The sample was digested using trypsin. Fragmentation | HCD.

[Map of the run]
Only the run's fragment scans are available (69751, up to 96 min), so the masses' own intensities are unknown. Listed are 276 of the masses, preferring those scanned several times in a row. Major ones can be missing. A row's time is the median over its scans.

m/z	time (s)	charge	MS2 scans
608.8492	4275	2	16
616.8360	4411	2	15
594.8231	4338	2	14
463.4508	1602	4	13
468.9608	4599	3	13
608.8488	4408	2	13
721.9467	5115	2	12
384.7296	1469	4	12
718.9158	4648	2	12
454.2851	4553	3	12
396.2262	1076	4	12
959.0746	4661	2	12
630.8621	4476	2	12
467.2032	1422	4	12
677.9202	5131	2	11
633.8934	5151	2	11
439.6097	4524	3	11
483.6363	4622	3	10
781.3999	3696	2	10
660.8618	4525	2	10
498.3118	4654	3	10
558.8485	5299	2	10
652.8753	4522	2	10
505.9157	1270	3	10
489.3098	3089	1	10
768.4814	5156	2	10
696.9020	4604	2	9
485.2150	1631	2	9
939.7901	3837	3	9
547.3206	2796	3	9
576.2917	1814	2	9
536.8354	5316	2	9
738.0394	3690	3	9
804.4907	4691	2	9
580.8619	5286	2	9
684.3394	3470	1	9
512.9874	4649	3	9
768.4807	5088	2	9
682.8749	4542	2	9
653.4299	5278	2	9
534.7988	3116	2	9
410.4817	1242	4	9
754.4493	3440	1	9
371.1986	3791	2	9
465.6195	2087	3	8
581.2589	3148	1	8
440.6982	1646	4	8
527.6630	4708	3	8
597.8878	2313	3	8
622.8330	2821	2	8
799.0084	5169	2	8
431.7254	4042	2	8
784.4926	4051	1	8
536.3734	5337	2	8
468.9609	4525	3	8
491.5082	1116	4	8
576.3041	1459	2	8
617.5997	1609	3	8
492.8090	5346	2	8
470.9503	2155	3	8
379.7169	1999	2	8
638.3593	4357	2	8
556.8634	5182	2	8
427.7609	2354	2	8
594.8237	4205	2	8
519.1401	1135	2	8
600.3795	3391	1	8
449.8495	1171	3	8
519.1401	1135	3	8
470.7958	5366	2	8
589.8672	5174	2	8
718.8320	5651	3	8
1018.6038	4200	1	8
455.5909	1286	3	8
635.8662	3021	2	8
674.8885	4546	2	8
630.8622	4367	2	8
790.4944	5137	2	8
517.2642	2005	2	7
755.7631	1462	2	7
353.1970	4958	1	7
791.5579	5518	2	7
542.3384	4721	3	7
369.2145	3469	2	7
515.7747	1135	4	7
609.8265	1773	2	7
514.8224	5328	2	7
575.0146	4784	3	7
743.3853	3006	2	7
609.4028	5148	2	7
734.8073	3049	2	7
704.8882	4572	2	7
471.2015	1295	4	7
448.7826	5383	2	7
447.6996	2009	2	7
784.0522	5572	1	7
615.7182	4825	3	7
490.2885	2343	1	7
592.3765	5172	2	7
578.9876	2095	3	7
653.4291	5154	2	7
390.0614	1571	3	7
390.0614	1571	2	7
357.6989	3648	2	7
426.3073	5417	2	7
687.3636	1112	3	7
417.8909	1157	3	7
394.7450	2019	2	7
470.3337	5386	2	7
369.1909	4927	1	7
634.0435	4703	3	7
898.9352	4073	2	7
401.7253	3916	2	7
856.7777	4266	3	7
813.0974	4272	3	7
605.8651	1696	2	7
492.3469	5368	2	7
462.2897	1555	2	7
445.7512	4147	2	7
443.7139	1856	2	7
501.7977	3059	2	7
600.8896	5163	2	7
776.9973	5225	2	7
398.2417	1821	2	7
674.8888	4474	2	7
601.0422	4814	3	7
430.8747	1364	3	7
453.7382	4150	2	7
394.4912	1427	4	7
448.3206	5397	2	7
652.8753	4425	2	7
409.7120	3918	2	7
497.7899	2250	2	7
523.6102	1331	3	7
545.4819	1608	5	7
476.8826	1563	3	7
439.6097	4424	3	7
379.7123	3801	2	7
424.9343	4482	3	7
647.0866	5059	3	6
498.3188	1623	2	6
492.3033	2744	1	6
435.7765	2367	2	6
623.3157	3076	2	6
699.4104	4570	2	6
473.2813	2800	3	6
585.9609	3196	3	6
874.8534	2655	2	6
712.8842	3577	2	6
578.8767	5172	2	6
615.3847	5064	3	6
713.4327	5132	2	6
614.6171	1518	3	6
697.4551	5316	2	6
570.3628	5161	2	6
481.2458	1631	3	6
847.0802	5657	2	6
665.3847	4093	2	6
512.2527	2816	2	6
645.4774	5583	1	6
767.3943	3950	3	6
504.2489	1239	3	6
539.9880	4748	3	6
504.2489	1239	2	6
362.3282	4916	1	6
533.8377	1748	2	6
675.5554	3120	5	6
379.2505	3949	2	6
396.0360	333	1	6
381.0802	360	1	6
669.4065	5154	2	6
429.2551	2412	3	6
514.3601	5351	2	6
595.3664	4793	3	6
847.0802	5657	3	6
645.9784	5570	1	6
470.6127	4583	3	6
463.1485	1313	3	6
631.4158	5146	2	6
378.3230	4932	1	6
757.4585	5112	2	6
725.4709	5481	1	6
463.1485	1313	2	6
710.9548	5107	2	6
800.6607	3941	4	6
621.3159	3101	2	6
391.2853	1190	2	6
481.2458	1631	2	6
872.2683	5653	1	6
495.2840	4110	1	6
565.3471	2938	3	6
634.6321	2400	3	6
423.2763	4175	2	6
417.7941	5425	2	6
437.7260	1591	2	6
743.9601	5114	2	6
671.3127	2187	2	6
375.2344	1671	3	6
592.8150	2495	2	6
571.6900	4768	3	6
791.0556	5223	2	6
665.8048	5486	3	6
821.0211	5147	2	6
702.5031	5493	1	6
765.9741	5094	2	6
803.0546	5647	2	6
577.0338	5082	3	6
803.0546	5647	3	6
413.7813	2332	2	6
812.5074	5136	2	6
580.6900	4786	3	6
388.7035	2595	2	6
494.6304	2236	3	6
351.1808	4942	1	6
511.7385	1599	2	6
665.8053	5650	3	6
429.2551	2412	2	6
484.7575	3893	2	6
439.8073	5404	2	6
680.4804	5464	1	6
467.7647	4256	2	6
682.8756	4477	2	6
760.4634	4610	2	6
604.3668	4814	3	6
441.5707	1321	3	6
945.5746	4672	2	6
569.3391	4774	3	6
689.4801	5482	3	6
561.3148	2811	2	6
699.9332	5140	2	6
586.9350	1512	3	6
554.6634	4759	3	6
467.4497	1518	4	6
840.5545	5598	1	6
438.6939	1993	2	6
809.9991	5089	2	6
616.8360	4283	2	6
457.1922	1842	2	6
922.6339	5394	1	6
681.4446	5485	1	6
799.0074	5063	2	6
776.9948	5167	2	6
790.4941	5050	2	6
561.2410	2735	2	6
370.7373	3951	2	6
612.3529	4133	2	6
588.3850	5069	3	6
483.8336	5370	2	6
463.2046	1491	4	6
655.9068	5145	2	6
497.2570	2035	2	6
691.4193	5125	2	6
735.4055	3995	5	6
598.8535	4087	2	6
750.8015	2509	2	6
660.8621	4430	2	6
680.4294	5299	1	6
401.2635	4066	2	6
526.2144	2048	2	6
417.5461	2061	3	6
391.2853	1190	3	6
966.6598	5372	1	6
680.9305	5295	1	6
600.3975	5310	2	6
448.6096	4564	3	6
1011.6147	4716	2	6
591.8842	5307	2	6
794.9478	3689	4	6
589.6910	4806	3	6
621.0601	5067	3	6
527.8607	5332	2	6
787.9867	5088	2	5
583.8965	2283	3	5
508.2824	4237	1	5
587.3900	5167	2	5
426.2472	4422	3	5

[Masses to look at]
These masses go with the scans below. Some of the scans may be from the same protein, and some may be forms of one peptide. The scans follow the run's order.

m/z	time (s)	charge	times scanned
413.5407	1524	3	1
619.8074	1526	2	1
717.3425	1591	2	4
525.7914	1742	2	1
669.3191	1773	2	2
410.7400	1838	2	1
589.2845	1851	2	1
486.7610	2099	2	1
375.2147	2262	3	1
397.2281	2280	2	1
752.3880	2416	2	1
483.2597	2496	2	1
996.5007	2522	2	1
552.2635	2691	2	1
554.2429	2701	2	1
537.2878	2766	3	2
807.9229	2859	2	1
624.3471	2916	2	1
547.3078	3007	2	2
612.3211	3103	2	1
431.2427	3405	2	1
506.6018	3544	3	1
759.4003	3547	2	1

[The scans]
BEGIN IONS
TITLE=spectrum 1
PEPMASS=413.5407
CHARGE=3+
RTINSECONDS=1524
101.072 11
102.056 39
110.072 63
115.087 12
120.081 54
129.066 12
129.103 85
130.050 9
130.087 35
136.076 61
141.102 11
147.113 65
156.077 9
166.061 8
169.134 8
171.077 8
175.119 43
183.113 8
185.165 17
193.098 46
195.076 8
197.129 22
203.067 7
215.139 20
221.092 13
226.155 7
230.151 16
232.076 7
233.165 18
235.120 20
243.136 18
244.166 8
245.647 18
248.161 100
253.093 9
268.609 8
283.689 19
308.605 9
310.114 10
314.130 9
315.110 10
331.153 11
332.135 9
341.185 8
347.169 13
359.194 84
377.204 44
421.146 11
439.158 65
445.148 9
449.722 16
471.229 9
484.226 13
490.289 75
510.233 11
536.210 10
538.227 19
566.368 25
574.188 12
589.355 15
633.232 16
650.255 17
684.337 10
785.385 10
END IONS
Matches:
1. NPHN(+0.98)GEVIETK (prob. 80%)
2. N(+0.98)PHNGEVIETK (prob. 10%)
Peaks accounted for (top candidate):
147.113 → y1 +K
248.161 → y2 +T
377.204 → y3 +E
490.289 → y4 +I
245.647 → y4^2+
589.355 → y5 +V
650.255 → b6
129.103 → y1-18
130.087 → y1-17
230.151 → y2-18
359.194 → y3-18
195.076 → b2-17
331.153 → b3-18
332.135 → b3-17
633.232 → b6-17
215.139 → internal IE-28
235.120 → internal PH
243.136 → internal IE
253.093 → internal HN(+0.98)
310.114 → internal HN(+0.98)G
439.158 → internal HN(+0.98)GE
536.210 → internal PHN(+0.98)GE
102.056 → immonium E
110.072 → immonium H

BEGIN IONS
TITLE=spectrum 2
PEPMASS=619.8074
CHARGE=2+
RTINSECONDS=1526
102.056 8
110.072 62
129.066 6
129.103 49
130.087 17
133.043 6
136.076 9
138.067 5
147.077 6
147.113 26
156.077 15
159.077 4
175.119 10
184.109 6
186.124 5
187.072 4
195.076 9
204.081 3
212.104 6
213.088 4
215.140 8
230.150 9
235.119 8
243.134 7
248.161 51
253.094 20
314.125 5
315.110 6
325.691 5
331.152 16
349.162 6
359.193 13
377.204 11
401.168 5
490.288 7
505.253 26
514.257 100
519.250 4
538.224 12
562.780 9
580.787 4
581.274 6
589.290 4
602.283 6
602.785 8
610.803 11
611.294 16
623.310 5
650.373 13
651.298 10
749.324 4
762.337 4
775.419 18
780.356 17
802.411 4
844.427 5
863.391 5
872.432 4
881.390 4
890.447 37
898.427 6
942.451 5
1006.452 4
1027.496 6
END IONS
Matches:
1. NPHN(+0.98)GEVIETK (prob. 99%)
Peaks accounted for:
147.113 → y1 +K
248.161 → y2 +T
377.204 → y3 +E
490.288 → y4 +I
775.419 → y7 +GEV
890.447 → y8 +N(+0.98)
514.257 → y9^2+ +H
562.780 → y10^2+ +P
212.104 → b2 +NP
349.162 → b3 +H
749.324 → b7
129.103 → y1-18
130.087 → y1-17
230.150 → y2-18
359.193 → y3-18
872.432 → y8-18
505.253 → y9-18^2+
195.076 → b2-17
331.152 → b3-18
184.109 → a2
610.803 → parent-18^2+
611.294 → parent-17^2+
159.077 → internal GE-28
187.072 → internal GE
215.140 → internal IE-28
235.119 → internal PH
243.134 → internal IE
253.094 → internal HN(+0.98)
401.168 → internal N(+0.98)GEV
102.056 → immonium E
110.072 → immonium H

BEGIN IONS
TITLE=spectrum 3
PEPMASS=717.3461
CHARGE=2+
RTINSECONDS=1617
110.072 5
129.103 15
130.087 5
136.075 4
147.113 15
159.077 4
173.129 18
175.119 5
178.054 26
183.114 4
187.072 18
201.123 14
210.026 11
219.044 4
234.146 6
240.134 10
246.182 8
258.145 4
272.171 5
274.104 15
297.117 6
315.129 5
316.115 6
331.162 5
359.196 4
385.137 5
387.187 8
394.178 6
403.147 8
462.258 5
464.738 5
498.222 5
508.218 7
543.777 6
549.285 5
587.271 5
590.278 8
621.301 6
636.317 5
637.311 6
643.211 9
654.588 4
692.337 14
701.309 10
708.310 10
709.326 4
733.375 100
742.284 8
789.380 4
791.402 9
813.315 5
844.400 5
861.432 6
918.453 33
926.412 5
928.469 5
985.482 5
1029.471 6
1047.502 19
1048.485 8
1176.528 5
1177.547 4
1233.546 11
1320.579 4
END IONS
Matches:
1. LSGEEGQPSSSEVK (prob. 99%)
Peaks accounted for:
147.113 → y1 +K
246.182 → y2 +V
462.258 → y4 +SE
549.285 → y5 +S
636.317 → y6 +S
733.375 → y7 +P
861.432 → y8 +Q
918.453 → y9 +G
1047.502 → y10 +E
1176.528 → y11 +E
1233.546 → y12 +G
1320.579 → y13 +S
201.123 → b2 +LS
258.145 → b3 +G
387.187 → b4 +E
701.309 → b7 +EGQ
129.103 → y1-18
130.087 → y1-17
844.400 → y8-17
1029.471 → y10-18
183.114 → b2-18
240.134 → b3-18
498.222 → b5-18
173.129 → a2
159.077 → internal GE-28
187.072 → internal GE
274.104 → internal SGE
297.117 → internal EGQ-18
315.129 → internal EGQ
316.115 → internal GEE
403.147 → internal SGEE
587.271 → internal PSSSEV

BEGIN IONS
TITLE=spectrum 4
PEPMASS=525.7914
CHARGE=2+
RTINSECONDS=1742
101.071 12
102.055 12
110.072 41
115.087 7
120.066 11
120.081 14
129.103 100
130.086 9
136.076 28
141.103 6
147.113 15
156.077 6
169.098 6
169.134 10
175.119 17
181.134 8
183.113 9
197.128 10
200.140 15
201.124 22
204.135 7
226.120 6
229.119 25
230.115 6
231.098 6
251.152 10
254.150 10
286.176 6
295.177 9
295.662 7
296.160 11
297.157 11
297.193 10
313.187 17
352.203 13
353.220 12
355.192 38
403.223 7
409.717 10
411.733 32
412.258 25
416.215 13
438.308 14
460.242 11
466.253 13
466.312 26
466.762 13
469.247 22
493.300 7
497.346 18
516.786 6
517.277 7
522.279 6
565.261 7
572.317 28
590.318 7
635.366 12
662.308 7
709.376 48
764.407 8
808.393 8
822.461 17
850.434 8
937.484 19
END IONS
Matches:
1. IDIHRPAQT (prob. 99%)
Peaks accounted for:
120.066 → y1 +T
416.215 → y4 +PAQ
572.317 → y5 +R
709.376 → y6 +H
355.192 → y6^2+
822.461 → y7 +I
411.733 → y7^2+
937.484 → y8 +D
469.247 → y8^2+
229.119 → b2 +ID
635.366 → b5 +IHR
102.055 → y1-18
230.115 → y2-18
231.098 → y2-17
403.223 → y7-17^2+
460.242 → y8-18^2+
201.124 → a2
516.786 → parent-18^2+
517.277 → parent-17^2+
141.103 → internal PA-28
169.098 → internal PA
251.152 → internal IH
297.157 → internal PAQ
522.279 → internal DIHR
101.071 → immonium Q
110.072 → immonium H

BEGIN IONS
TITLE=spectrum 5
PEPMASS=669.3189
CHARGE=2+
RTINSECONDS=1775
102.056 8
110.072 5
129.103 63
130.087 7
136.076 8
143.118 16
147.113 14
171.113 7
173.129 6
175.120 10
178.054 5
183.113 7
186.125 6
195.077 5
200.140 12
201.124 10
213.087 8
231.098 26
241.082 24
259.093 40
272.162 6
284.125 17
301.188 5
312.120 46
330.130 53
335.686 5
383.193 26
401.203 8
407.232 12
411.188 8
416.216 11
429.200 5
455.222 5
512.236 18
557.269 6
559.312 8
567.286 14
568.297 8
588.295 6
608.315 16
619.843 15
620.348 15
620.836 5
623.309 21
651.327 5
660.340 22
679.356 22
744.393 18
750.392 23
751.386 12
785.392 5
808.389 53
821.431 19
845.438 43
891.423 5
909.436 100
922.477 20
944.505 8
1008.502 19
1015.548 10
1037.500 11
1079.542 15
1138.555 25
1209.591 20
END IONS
Matches:
1. EEAVTGQSEM(+15.99)LK (prob. 99%)
Peaks accounted for:
147.113 → y1 +K
407.232 → y3 +M(+15.99)L
623.309 → y5 +SE
808.389 → y7 +GQ
909.436 → y8 +T
455.222 → y8^2+
1008.502 → y9 +V
1079.542 → y10 +A
259.093 → b2 +EE
330.130 → b3 +A
429.200 → b4 +V
129.103 → y1-18
130.087 → y1-17
559.312 → y5-64
744.393 → y7-64
845.438 → y8-64
891.423 → y8-18
944.505 → y9-64
1015.548 → y10-64
241.082 → b2-18
312.120 → b3-18
411.188 → b4-18
512.236 → b5-18
102.056 → a1
231.098 → a2
401.203 → a4
143.118 → internal AV-28
171.113 → internal AV
173.129 → internal VT-28
183.113 → internal VT-18
201.124 → internal VT
272.162 → internal AVT

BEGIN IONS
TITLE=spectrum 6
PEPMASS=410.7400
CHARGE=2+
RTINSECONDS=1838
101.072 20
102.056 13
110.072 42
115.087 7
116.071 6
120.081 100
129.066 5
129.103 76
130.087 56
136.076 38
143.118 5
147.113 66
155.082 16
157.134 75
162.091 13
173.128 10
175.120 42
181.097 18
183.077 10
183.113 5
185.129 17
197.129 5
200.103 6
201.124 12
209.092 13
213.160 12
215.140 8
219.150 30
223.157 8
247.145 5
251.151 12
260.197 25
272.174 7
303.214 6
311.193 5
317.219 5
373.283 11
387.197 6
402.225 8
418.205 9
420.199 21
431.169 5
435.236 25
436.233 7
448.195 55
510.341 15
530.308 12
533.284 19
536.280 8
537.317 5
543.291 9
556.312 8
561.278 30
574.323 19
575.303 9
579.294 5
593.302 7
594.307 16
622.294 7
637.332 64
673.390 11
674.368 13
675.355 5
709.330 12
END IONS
Matches:
1. (-17.03)-QAQHLLK (prob. 50%)
2. (-17.03)-QAQHILK (prob. 45%)
Peaks accounted for (top candidate):
147.113 → y1 +K
260.197 → y2 +L
373.283 → y3 +L
510.341 → y4 +H
183.077 → b2 +(-17.03)-QA
448.195 → b4 +QH
561.278 → b5 +L
674.368 → b6 +L
129.103 → y1-18
130.087 → y1-17
311.193 → y5-17^2+
431.169 → b4-17
155.082 → a2
420.199 → a4
533.284 → a5
402.225 → parent-17^2+
101.072 → immonium Q
110.072 → immonium H

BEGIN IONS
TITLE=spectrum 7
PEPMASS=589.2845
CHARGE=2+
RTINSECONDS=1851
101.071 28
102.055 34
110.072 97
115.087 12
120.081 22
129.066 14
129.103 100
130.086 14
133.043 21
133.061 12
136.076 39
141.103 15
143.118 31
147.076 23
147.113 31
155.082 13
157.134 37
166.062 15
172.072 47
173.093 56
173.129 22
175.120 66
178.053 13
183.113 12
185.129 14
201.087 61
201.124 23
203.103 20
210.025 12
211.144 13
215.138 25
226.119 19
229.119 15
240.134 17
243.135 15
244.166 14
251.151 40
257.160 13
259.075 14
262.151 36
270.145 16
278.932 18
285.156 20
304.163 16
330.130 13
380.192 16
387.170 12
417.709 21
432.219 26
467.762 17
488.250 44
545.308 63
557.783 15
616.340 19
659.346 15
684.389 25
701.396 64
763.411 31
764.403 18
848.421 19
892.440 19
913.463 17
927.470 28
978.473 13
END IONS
Matches:
1. AEEM(+15.99)GVLQER (prob. 99%)
Peaks accounted for:
175.120 → y1 +R
304.163 → y2 +E
432.219 → y3 +Q
545.308 → y4 +L
701.396 → y6 +GV
201.087 → b2 +AE
330.130 → b3 +E
173.093 → a2
101.071 → immonium Q
102.055 → immonium E

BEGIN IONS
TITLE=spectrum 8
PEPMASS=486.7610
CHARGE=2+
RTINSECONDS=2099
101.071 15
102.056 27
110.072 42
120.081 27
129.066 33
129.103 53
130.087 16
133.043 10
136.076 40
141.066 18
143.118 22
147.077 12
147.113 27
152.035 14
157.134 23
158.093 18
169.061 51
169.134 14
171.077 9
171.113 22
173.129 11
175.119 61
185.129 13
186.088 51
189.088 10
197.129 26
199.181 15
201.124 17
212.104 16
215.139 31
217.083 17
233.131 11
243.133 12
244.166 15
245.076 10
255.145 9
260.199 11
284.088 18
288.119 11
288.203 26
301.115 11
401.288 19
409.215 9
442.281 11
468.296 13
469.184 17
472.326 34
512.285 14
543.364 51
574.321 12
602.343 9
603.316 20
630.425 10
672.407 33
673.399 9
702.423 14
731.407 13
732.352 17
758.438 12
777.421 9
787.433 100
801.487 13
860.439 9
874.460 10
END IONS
Matches:
1. GQDEAAILR (prob. 99%)
Peaks accounted for:
175.119 → y1 +R
288.203 → y2 +L
401.288 → y3 +I
472.326 → y4 +A
543.364 → y5 +A
672.407 → y6 +E
787.433 → y7 +D
186.088 → b2 +GQ
301.115 → b3 +D
169.061 → b2-17
284.088 → b3-17
158.093 → a2
101.071 → immonium Q
102.056 → immonium E

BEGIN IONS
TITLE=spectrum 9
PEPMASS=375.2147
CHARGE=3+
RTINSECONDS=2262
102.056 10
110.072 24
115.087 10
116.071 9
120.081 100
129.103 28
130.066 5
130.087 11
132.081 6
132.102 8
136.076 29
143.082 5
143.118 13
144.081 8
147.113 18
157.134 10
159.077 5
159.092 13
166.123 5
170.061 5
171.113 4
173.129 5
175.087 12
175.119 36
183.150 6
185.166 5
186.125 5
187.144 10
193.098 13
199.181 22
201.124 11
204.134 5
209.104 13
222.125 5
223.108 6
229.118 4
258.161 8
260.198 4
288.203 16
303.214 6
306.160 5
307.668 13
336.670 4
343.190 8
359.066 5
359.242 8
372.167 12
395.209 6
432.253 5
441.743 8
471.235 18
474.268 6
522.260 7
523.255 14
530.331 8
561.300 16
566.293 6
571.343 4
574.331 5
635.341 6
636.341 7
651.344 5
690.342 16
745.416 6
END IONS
Matches:
1. AAVHALSDALR (prob. 99%)
Peaks accounted for:
175.119 → y1 +R
288.203 → y2 +L
359.242 → y3 +A
474.268 → y4 +D
561.300 → y5 +S
745.416 → y7 +AL
441.743 → y8^2+ +H
143.082 → b2 +AA
115.087 → a2
110.072 → immonium H

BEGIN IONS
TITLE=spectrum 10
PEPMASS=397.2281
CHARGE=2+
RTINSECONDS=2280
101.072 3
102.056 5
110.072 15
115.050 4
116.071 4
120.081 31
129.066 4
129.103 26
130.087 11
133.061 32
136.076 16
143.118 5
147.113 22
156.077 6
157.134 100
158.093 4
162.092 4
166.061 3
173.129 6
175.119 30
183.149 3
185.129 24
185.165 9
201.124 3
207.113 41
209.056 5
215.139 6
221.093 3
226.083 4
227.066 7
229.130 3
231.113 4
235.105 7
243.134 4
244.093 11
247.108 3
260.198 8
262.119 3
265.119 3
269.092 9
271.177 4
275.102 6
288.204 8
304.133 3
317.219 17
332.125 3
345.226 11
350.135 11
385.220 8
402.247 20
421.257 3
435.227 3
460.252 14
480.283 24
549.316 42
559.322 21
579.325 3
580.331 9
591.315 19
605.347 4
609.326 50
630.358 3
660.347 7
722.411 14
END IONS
Matches:
1. ALEYGLK (prob. 99%)
Peaks accounted for:
147.113 → y1 +K
260.198 → y2 +L
317.219 → y3 +G
480.283 → y4 +Y
609.326 → y5 +E
722.411 → y6 +L
185.129 → b2 +AL
129.103 → y1-18
130.087 → y1-17
591.315 → y5-18
157.134 → a2
332.125 → internal EYG-18
350.135 → internal EYG
102.056 → immonium E
136.076 → immonium Y

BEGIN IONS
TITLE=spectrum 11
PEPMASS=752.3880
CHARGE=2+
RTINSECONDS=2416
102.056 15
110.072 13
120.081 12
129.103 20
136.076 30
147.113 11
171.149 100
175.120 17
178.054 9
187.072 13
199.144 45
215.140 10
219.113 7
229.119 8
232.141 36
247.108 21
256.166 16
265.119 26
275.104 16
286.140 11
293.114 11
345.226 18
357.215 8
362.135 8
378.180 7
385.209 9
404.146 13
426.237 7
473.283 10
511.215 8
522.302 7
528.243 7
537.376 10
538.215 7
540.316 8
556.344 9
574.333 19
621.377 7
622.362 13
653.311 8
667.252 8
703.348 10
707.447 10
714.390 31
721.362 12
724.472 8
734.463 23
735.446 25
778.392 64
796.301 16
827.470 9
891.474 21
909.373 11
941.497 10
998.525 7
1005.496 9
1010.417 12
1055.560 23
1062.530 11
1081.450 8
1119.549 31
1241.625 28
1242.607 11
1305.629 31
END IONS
Matches:
1. VVGEGGNLGM(+15.99)TQLGR (prob. 99%)
Peaks accounted for:
175.120 → y1 +R
232.141 → y2 +G
345.226 → y3 +L
473.283 → y4 +Q
574.333 → y5 +T
721.362 → y6 +M(+15.99)
778.392 → y7 +G
891.474 → y8 +L
1062.530 → y10 +GN
1119.549 → y11 +G
1305.629 → y13 +GE
653.311 → y13^2+
199.144 → b2 +VV
256.166 → b3 +G
385.209 → b4 +E
703.348 → y6-18
714.390 → y7-64
827.470 → y8-64
1055.560 → y11-64
1241.625 → y13-64
171.149 → a2
357.215 → a4
187.072 → internal GE
286.140 → internal VGE
102.056 → immonium E

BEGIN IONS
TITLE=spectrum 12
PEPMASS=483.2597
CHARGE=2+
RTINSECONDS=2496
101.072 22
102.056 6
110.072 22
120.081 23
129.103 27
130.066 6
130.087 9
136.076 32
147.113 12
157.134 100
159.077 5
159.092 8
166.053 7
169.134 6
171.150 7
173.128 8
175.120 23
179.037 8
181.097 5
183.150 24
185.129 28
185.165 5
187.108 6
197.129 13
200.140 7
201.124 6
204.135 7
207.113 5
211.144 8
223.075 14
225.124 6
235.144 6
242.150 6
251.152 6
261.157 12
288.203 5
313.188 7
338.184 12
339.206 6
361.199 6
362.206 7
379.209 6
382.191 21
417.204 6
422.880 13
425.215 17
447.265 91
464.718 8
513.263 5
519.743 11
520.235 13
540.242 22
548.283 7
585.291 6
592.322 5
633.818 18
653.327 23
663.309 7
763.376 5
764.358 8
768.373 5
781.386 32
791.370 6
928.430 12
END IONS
Matches:
1. AIQLDSYR (prob. 99%)
Peaks accounted for:
175.120 → y1 +R
338.184 → y2 +Y
425.215 → y3 +S
540.242 → y4 +D
653.327 → y5 +L
781.386 → y6 +Q
185.129 → b2 +AI
313.188 → b3 +Q
763.376 → y6-18
764.358 → y6-17
382.191 → y6-18^2+
157.134 → a2
101.072 → immonium Q
136.076 → immonium Y

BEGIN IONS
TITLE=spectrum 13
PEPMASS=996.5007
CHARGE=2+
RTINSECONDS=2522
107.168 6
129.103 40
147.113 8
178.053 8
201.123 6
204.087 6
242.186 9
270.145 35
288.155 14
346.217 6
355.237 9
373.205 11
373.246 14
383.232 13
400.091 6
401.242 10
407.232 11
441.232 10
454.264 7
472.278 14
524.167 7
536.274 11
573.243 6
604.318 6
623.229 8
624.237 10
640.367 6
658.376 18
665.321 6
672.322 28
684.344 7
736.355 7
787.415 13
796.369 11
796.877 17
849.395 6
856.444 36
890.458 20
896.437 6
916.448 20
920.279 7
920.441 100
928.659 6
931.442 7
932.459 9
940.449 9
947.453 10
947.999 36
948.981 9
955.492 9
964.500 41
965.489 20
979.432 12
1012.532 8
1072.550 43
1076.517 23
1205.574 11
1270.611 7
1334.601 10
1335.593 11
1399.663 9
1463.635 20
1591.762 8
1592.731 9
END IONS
Matches:
1. LSSIKEEEGVPSAEEM(+15.99)IK (prob. 99%)
Peaks accounted for:
147.113 → y1 +K
407.232 → y3 +M(+15.99)I
536.274 → y4 +E
665.321 → y5 +E
736.355 → y6 +A
920.441 → y8 +PS
1076.517 → y10 +GV
1205.574 → y11 +E
1334.601 → y12 +E
1463.635 → y13 +E
1591.762 → y14 +K
796.369 → y14^2+
896.437 → y16^2+ +SI
201.123 → b2 +LS
288.155 → b3 +S
401.242 → b4 +I
658.376 → b6 +KE
787.415 → b7 +E
916.448 → b8 +E
1072.550 → b10 +GV
129.103 → y1-18
242.186 → y2-18
472.278 → y4-64
856.444 → y8-64
1012.532 → y10-64
1270.611 → y12-64
1399.663 → y13-64
931.442 → y17-17^2+
270.145 → b3-18
383.232 → b4-18
640.367 → b6-18
955.492 → b9-18
373.246 → a4
964.500 → parent-64^2+
796.877 → y14^2+ isotope
1335.593 → y12 isotope

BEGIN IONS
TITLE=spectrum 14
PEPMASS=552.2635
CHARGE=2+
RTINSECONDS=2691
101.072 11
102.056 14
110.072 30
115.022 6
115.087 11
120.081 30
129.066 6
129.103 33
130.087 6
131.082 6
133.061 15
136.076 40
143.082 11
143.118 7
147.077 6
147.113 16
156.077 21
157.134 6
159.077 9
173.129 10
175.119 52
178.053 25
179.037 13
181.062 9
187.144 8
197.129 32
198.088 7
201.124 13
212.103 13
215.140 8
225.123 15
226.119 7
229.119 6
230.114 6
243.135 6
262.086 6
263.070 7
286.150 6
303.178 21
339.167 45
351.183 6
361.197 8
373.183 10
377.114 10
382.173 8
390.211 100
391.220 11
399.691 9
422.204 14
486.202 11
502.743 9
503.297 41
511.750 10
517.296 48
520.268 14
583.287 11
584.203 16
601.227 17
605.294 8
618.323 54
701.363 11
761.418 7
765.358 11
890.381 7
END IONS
Matches:
1. (-17.03)-QLNM(+15.99)DLSQR (prob. 99%)
Peaks accounted for:
175.119 → y1 +R
303.178 → y2 +Q
390.211 → y3 +S
503.297 → y4 +L
618.323 → y5 +D
765.358 → y6 +M(+15.99)
225.123 → b2 +(-17.03)-QL
339.167 → b3 +N
486.202 → b4 +M(+15.99)
601.227 → b5 +D
286.150 → y2-17
373.183 → y3-17
701.363 → y6-64
422.204 → b4-64
584.203 → b5-17
197.129 → a2
173.129 → internal LS-28
201.124 → internal LS
229.119 → internal DL
262.086 → internal NM(+15.99)
263.070 → internal M(+15.99)D
377.114 → internal NM(+15.99)D
101.072 → immonium Q

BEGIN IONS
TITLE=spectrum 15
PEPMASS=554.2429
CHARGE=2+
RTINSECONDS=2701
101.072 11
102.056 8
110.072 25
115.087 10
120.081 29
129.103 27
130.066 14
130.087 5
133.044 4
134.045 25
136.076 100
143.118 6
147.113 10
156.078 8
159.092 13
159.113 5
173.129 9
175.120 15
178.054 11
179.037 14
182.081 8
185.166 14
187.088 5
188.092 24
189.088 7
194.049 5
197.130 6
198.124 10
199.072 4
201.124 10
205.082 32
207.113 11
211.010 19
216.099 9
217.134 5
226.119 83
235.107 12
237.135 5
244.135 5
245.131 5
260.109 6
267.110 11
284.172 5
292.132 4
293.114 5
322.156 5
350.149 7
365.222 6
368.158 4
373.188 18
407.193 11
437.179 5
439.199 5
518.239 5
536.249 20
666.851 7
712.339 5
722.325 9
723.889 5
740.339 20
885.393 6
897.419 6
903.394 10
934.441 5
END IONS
Matches:
1. EHTSVWYAD (prob. 99%)
Peaks accounted for:
134.045 → y1 +D
205.082 → y2 +A
267.110 → b2 +EH
368.158 → b3 +T
740.339 → b6 +SVW
350.149 → b3-18
437.179 → b4-18
536.249 → b5-18
722.325 → b6-18
885.393 → b7-18
102.056 → a1
712.339 → a6
373.188 → internal SVW
110.072 → immonium H
136.076 → immonium Y
159.092 → immonium W

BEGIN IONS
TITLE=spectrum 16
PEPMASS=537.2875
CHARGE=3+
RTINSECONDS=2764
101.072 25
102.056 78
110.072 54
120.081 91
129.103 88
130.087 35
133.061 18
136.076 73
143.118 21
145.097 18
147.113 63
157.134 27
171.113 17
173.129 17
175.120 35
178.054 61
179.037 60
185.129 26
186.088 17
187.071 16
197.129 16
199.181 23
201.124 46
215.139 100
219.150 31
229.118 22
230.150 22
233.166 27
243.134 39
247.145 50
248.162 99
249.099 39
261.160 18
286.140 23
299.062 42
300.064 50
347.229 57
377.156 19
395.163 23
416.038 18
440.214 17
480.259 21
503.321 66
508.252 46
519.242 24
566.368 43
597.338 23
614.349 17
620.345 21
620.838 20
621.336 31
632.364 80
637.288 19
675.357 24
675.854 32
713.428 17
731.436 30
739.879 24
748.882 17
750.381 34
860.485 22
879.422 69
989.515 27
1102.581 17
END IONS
Matches:
1. LEQHIEEVEGVVTK (prob. 99%)
Peaks accounted for:
147.113 → y1 +K
248.162 → y2 +T
347.229 → y3 +V
503.321 → y5 +GV
632.364 → y6 +E
731.436 → y7 +V
860.485 → y8 +E
989.515 → y9 +E
748.882 → y13^2+
243.134 → b2 +LE
508.252 → b4 +QH
621.336 → b5 +I
750.381 → b6 +E
879.422 → b7 +E
440.214 → b7^2+
129.103 → y1-18
130.087 → y1-17
230.150 → y2-18
614.349 → y6-18
713.428 → y7-18
675.357 → y12-18^2+
675.854 → y12-17^2+
739.879 → y13-18^2+
215.139 → a2
480.259 → a4
173.129 → internal VT-28
187.071 → internal EG
201.124 → internal VT
229.118 → internal EV
286.140 → internal VEG
101.072 → immonium Q
102.056 → immonium E
110.072 → immonium H

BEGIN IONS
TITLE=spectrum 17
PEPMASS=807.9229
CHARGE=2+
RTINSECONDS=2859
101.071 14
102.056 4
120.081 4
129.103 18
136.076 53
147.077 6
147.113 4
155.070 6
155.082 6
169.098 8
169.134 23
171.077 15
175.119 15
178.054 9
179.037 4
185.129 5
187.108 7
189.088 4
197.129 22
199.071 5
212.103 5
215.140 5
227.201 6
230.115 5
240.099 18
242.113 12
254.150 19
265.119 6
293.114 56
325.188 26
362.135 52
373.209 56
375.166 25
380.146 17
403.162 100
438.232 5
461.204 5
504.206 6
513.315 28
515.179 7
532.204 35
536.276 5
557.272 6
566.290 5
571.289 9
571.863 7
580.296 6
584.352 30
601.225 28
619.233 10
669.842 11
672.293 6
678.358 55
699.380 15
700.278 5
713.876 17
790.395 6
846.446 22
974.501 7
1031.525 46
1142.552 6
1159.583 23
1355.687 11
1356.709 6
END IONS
Matches:
1. TSAPVQGQFDAPGALR (prob. 99%)
Peaks accounted for:
175.119 → y1 +R
513.315 → y5
584.352 → y6 +A
699.380 → y7 +D
846.446 → y8 +F
974.501 → y9 +Q
1031.525 → y10 +G
1159.583 → y11 +Q
580.296 → y11^2+
678.358 → y13^2+ +PV
713.876 → y14^2+ +A
189.088 → b2 +TS
1142.552 → y11-17
571.289 → y11-18^2+
669.842 → y13-17^2+
171.077 → b2-18
242.113 → b3-18
438.232 → b5-18
566.290 → b6-18
325.188 → internal PVQ
101.071 → immonium Q
120.081 → immonium F

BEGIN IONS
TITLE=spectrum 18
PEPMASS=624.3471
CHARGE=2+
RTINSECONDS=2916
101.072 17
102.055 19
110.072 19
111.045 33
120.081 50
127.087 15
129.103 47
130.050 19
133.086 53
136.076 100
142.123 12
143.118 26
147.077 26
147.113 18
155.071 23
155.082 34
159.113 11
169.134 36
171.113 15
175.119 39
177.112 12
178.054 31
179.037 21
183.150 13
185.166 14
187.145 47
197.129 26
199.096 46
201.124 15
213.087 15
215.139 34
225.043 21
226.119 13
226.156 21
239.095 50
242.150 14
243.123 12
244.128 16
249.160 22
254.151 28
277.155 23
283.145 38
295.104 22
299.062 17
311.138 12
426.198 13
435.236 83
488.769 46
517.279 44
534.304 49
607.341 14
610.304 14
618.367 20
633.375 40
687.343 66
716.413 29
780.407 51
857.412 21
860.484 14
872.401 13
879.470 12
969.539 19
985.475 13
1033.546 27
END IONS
Matches:
1. LTGPVM(+15.99)VVPYR (prob. 99%)
Peaks accounted for:
175.119 → y1 +R
435.236 → y3 +PY
534.304 → y4 +V
633.375 → y5 +V
780.407 → y6 +M(+15.99)
879.470 → y7 +V
488.769 → y8^2+ +P
1033.546 → y9 +G
517.279 → y9^2+
215.139 → b2 +LT
716.413 → y6-64
197.129 → b2-18
254.151 → b3-18
187.145 → a2
136.076 → immonium Y

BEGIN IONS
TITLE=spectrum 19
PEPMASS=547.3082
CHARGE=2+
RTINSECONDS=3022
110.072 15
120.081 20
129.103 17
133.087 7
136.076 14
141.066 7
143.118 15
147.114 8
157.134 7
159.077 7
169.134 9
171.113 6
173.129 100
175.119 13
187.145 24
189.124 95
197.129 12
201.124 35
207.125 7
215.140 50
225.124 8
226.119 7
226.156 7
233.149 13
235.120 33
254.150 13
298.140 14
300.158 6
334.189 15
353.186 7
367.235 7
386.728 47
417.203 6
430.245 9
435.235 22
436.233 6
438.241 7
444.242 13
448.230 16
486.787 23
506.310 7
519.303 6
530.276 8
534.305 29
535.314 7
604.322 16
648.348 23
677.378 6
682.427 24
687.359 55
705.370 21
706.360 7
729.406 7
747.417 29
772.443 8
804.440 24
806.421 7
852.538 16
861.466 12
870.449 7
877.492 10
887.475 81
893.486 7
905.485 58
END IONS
Matches:
1. SLPHVNVGTIG (prob. 99%)
Peaks accounted for:
189.124 → y2 +IG
893.486 → y9
201.124 → b2 +SL
435.235 → b4 +PH
534.305 → b5 +V
648.348 → b6 +N
747.417 → b7 +V
804.440 → b8 +G
905.485 → b9 +T
171.113 → y2-18
438.241 → y9-18^2+
729.406 → b7-18
887.475 → b9-18
444.242 → b9-18^2+
173.129 → a2
506.310 → a5
877.492 → a9
141.066 → internal GT-18
159.077 → internal GT
187.145 → internal TI-28
197.129 → internal TI-18
207.125 → internal PH-28
215.140 → internal TI
235.120 → internal PH
334.189 → internal PHV
448.230 → internal PHVN
604.322 → internal PHVNVG
110.072 → immonium H

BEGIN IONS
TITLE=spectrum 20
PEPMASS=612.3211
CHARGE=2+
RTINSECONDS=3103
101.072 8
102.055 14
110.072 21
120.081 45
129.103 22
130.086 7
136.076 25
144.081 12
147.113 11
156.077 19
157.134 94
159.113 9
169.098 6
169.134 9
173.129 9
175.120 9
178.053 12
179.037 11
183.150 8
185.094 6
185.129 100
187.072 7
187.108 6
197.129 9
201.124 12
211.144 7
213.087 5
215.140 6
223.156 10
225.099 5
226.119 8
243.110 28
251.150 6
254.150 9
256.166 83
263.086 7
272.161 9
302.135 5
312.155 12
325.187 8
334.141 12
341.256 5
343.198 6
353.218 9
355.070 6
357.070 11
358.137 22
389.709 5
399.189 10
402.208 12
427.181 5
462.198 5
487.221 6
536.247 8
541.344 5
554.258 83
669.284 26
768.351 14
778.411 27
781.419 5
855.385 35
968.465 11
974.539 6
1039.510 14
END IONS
Matches:
1. AIALSVDPVDSH (prob. 99%)
Peaks accounted for:
156.077 → y1 +H
243.110 → y2 +S
358.137 → y3 +D
554.258 → y5 +PV
669.284 → y6 +D
768.351 → y7 +V
855.385 → y8 +S
968.465 → y9 +L
1039.510 → y10 +A
185.129 → b2 +AI
256.166 → b3 +A
225.099 → y2-18
536.247 → y5-18
157.134 → a2
159.113 → internal SV-28
169.098 → internal SV-18
169.134 → internal PV-28
173.129 → internal LS-28
185.094 → internal DP-28
187.108 → internal SV
197.129 → internal PV
201.124 → internal LS
213.087 → internal DP
254.150 → internal ALS-18
272.161 → internal ALS
302.135 → internal SVD
312.155 → internal VDP
399.189 → internal SVDP
427.181 → internal DPVD
110.072 → immonium H

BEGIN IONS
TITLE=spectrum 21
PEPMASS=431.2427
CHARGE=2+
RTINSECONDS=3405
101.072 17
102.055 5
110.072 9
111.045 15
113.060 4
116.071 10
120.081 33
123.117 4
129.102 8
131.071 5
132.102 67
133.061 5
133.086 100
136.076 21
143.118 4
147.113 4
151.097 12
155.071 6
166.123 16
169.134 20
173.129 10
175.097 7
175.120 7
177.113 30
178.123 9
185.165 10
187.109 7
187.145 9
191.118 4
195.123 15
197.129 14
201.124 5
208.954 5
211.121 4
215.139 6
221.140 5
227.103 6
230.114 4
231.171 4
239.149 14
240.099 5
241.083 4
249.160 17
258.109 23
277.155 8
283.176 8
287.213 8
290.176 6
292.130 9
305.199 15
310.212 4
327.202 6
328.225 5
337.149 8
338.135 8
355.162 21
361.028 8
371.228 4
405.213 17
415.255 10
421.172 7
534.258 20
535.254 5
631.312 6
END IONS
Matches:
1. YLQEPVL (prob. 95%)
Peaks accounted for:
132.102 → y1 +L
231.171 → y2 +V
328.225 → y3 +P
277.155 → b2 +YL
405.213 → b3 +Q
534.258 → b4 +E
631.312 → b5 +P
310.212 → y3-18
249.160 → a2
337.149 → internal QEP-18
355.162 → internal QEP
101.072 → immonium Q
102.055 → immonium E
136.076 → immonium Y

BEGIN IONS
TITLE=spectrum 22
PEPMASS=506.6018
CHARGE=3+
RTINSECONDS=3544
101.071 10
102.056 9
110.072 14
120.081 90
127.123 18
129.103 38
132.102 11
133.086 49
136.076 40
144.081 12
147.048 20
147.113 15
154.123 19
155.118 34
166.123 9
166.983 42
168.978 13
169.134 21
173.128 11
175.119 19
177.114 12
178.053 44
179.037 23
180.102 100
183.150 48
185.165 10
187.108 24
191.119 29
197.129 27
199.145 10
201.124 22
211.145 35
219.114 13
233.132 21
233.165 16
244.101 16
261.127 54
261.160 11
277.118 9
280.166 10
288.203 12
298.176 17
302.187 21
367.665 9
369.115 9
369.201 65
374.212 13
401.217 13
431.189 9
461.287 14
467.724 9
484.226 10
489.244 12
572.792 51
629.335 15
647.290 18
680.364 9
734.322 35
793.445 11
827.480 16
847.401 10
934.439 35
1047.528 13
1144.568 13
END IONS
Matches:
1. LM(+15.99)LPLSLSYDH(+57.02)R (prob. 90%)
Peaks accounted for:
175.119 → y1 +R
369.201 → y2 +H(+57.02)
484.226 → y3 +D
647.290 → y4 +Y
734.322 → y5 +S
367.665 → y5^2+
847.401 → y6 +L
934.439 → y7 +S
467.724 → y7^2+
1047.528 → y8 +L
1144.568 → y9 +P
572.792 → y9^2+
629.335 → y10^2+ +L
261.127 → b2 +LM(+15.99)
374.212 → b3 +L
197.129 → b2-64
233.132 → a2
280.166 → internal PLS-18
298.176 → internal PLS
110.072 → immonium H
136.076 → immonium Y

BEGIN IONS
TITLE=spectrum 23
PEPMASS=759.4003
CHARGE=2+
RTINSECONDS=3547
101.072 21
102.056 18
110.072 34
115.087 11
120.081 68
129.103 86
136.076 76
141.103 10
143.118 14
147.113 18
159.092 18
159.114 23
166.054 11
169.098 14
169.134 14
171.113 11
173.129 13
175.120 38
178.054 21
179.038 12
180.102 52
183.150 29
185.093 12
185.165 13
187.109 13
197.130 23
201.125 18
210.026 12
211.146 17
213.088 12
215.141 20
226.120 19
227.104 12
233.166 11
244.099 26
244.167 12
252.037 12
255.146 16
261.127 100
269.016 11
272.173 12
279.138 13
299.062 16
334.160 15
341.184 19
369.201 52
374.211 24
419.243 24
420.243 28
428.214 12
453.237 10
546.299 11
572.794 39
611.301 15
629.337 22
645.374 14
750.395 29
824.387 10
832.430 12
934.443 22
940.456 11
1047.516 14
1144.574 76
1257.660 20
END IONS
Same neutral mass as scan 22, at another charge and at about the same time. Shared peaks include that scan's b3, y1, y2, y7, y8, y9, y9^2+ and y10^2+.
Matches:
1. LM(+15.99)LPLSLSYDH(+57.02)R (prob. 75%)
2. another sequence or form (prob. 25%)
Peaks accounted for:
175.120 → y1 +R
369.201 → y2 +H(+57.02)
934.443 → y7
1047.516 → y8 +L
1144.574 → y9 +P
572.794 → y9^2+
1257.660 → y10 +L
629.337 → y10^2+
261.127 → b2 +LM(+15.99)
374.211 → b3 +L
197.130 → b2-64
750.395 → parent-18^2+
110.072 → immonium H
136.076 → immonium Y

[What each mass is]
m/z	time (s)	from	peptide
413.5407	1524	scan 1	NPHN(+0.98)GEVIETK (site uncertain)
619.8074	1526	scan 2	NPHN(+0.98)GEVIETK
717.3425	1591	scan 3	LSGEEGQPSSSEVK
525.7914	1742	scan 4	IDIHRPAQT
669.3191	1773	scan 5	EEAVTGQSEM(+15.99)LK
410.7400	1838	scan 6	(-17.03)-QAQHLLK (I or L uncertain)
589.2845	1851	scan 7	AEEM(+15.99)GVLQER
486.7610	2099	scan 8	GQDEAAILR
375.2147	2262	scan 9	AAVHALSDALR
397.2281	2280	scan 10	ALEYGLK
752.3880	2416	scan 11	VVGEGGNLGM(+15.99)TQLGR
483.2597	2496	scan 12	AIQLDSYR
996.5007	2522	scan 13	LSSIKEEEGVPSAEEM(+15.99)IK
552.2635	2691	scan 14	(-17.03)-QLNM(+15.99)DLSQR
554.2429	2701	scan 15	EHTSVWYAD
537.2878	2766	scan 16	LEQHIEEVEGVVTK
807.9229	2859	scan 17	TSAPVQGQFDAPGALR
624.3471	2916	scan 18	LTGPVM(+15.99)VVPYR
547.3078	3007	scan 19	SLPHVNVGTIG
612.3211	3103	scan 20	AIALSVDPVDSH
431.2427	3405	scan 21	YLQEPVL
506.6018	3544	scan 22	LM(+15.99)LPLSLSYDH(+57.02)R
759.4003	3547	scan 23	LM(+15.99)LPLSLSYDH(+57.02)R (uncertain)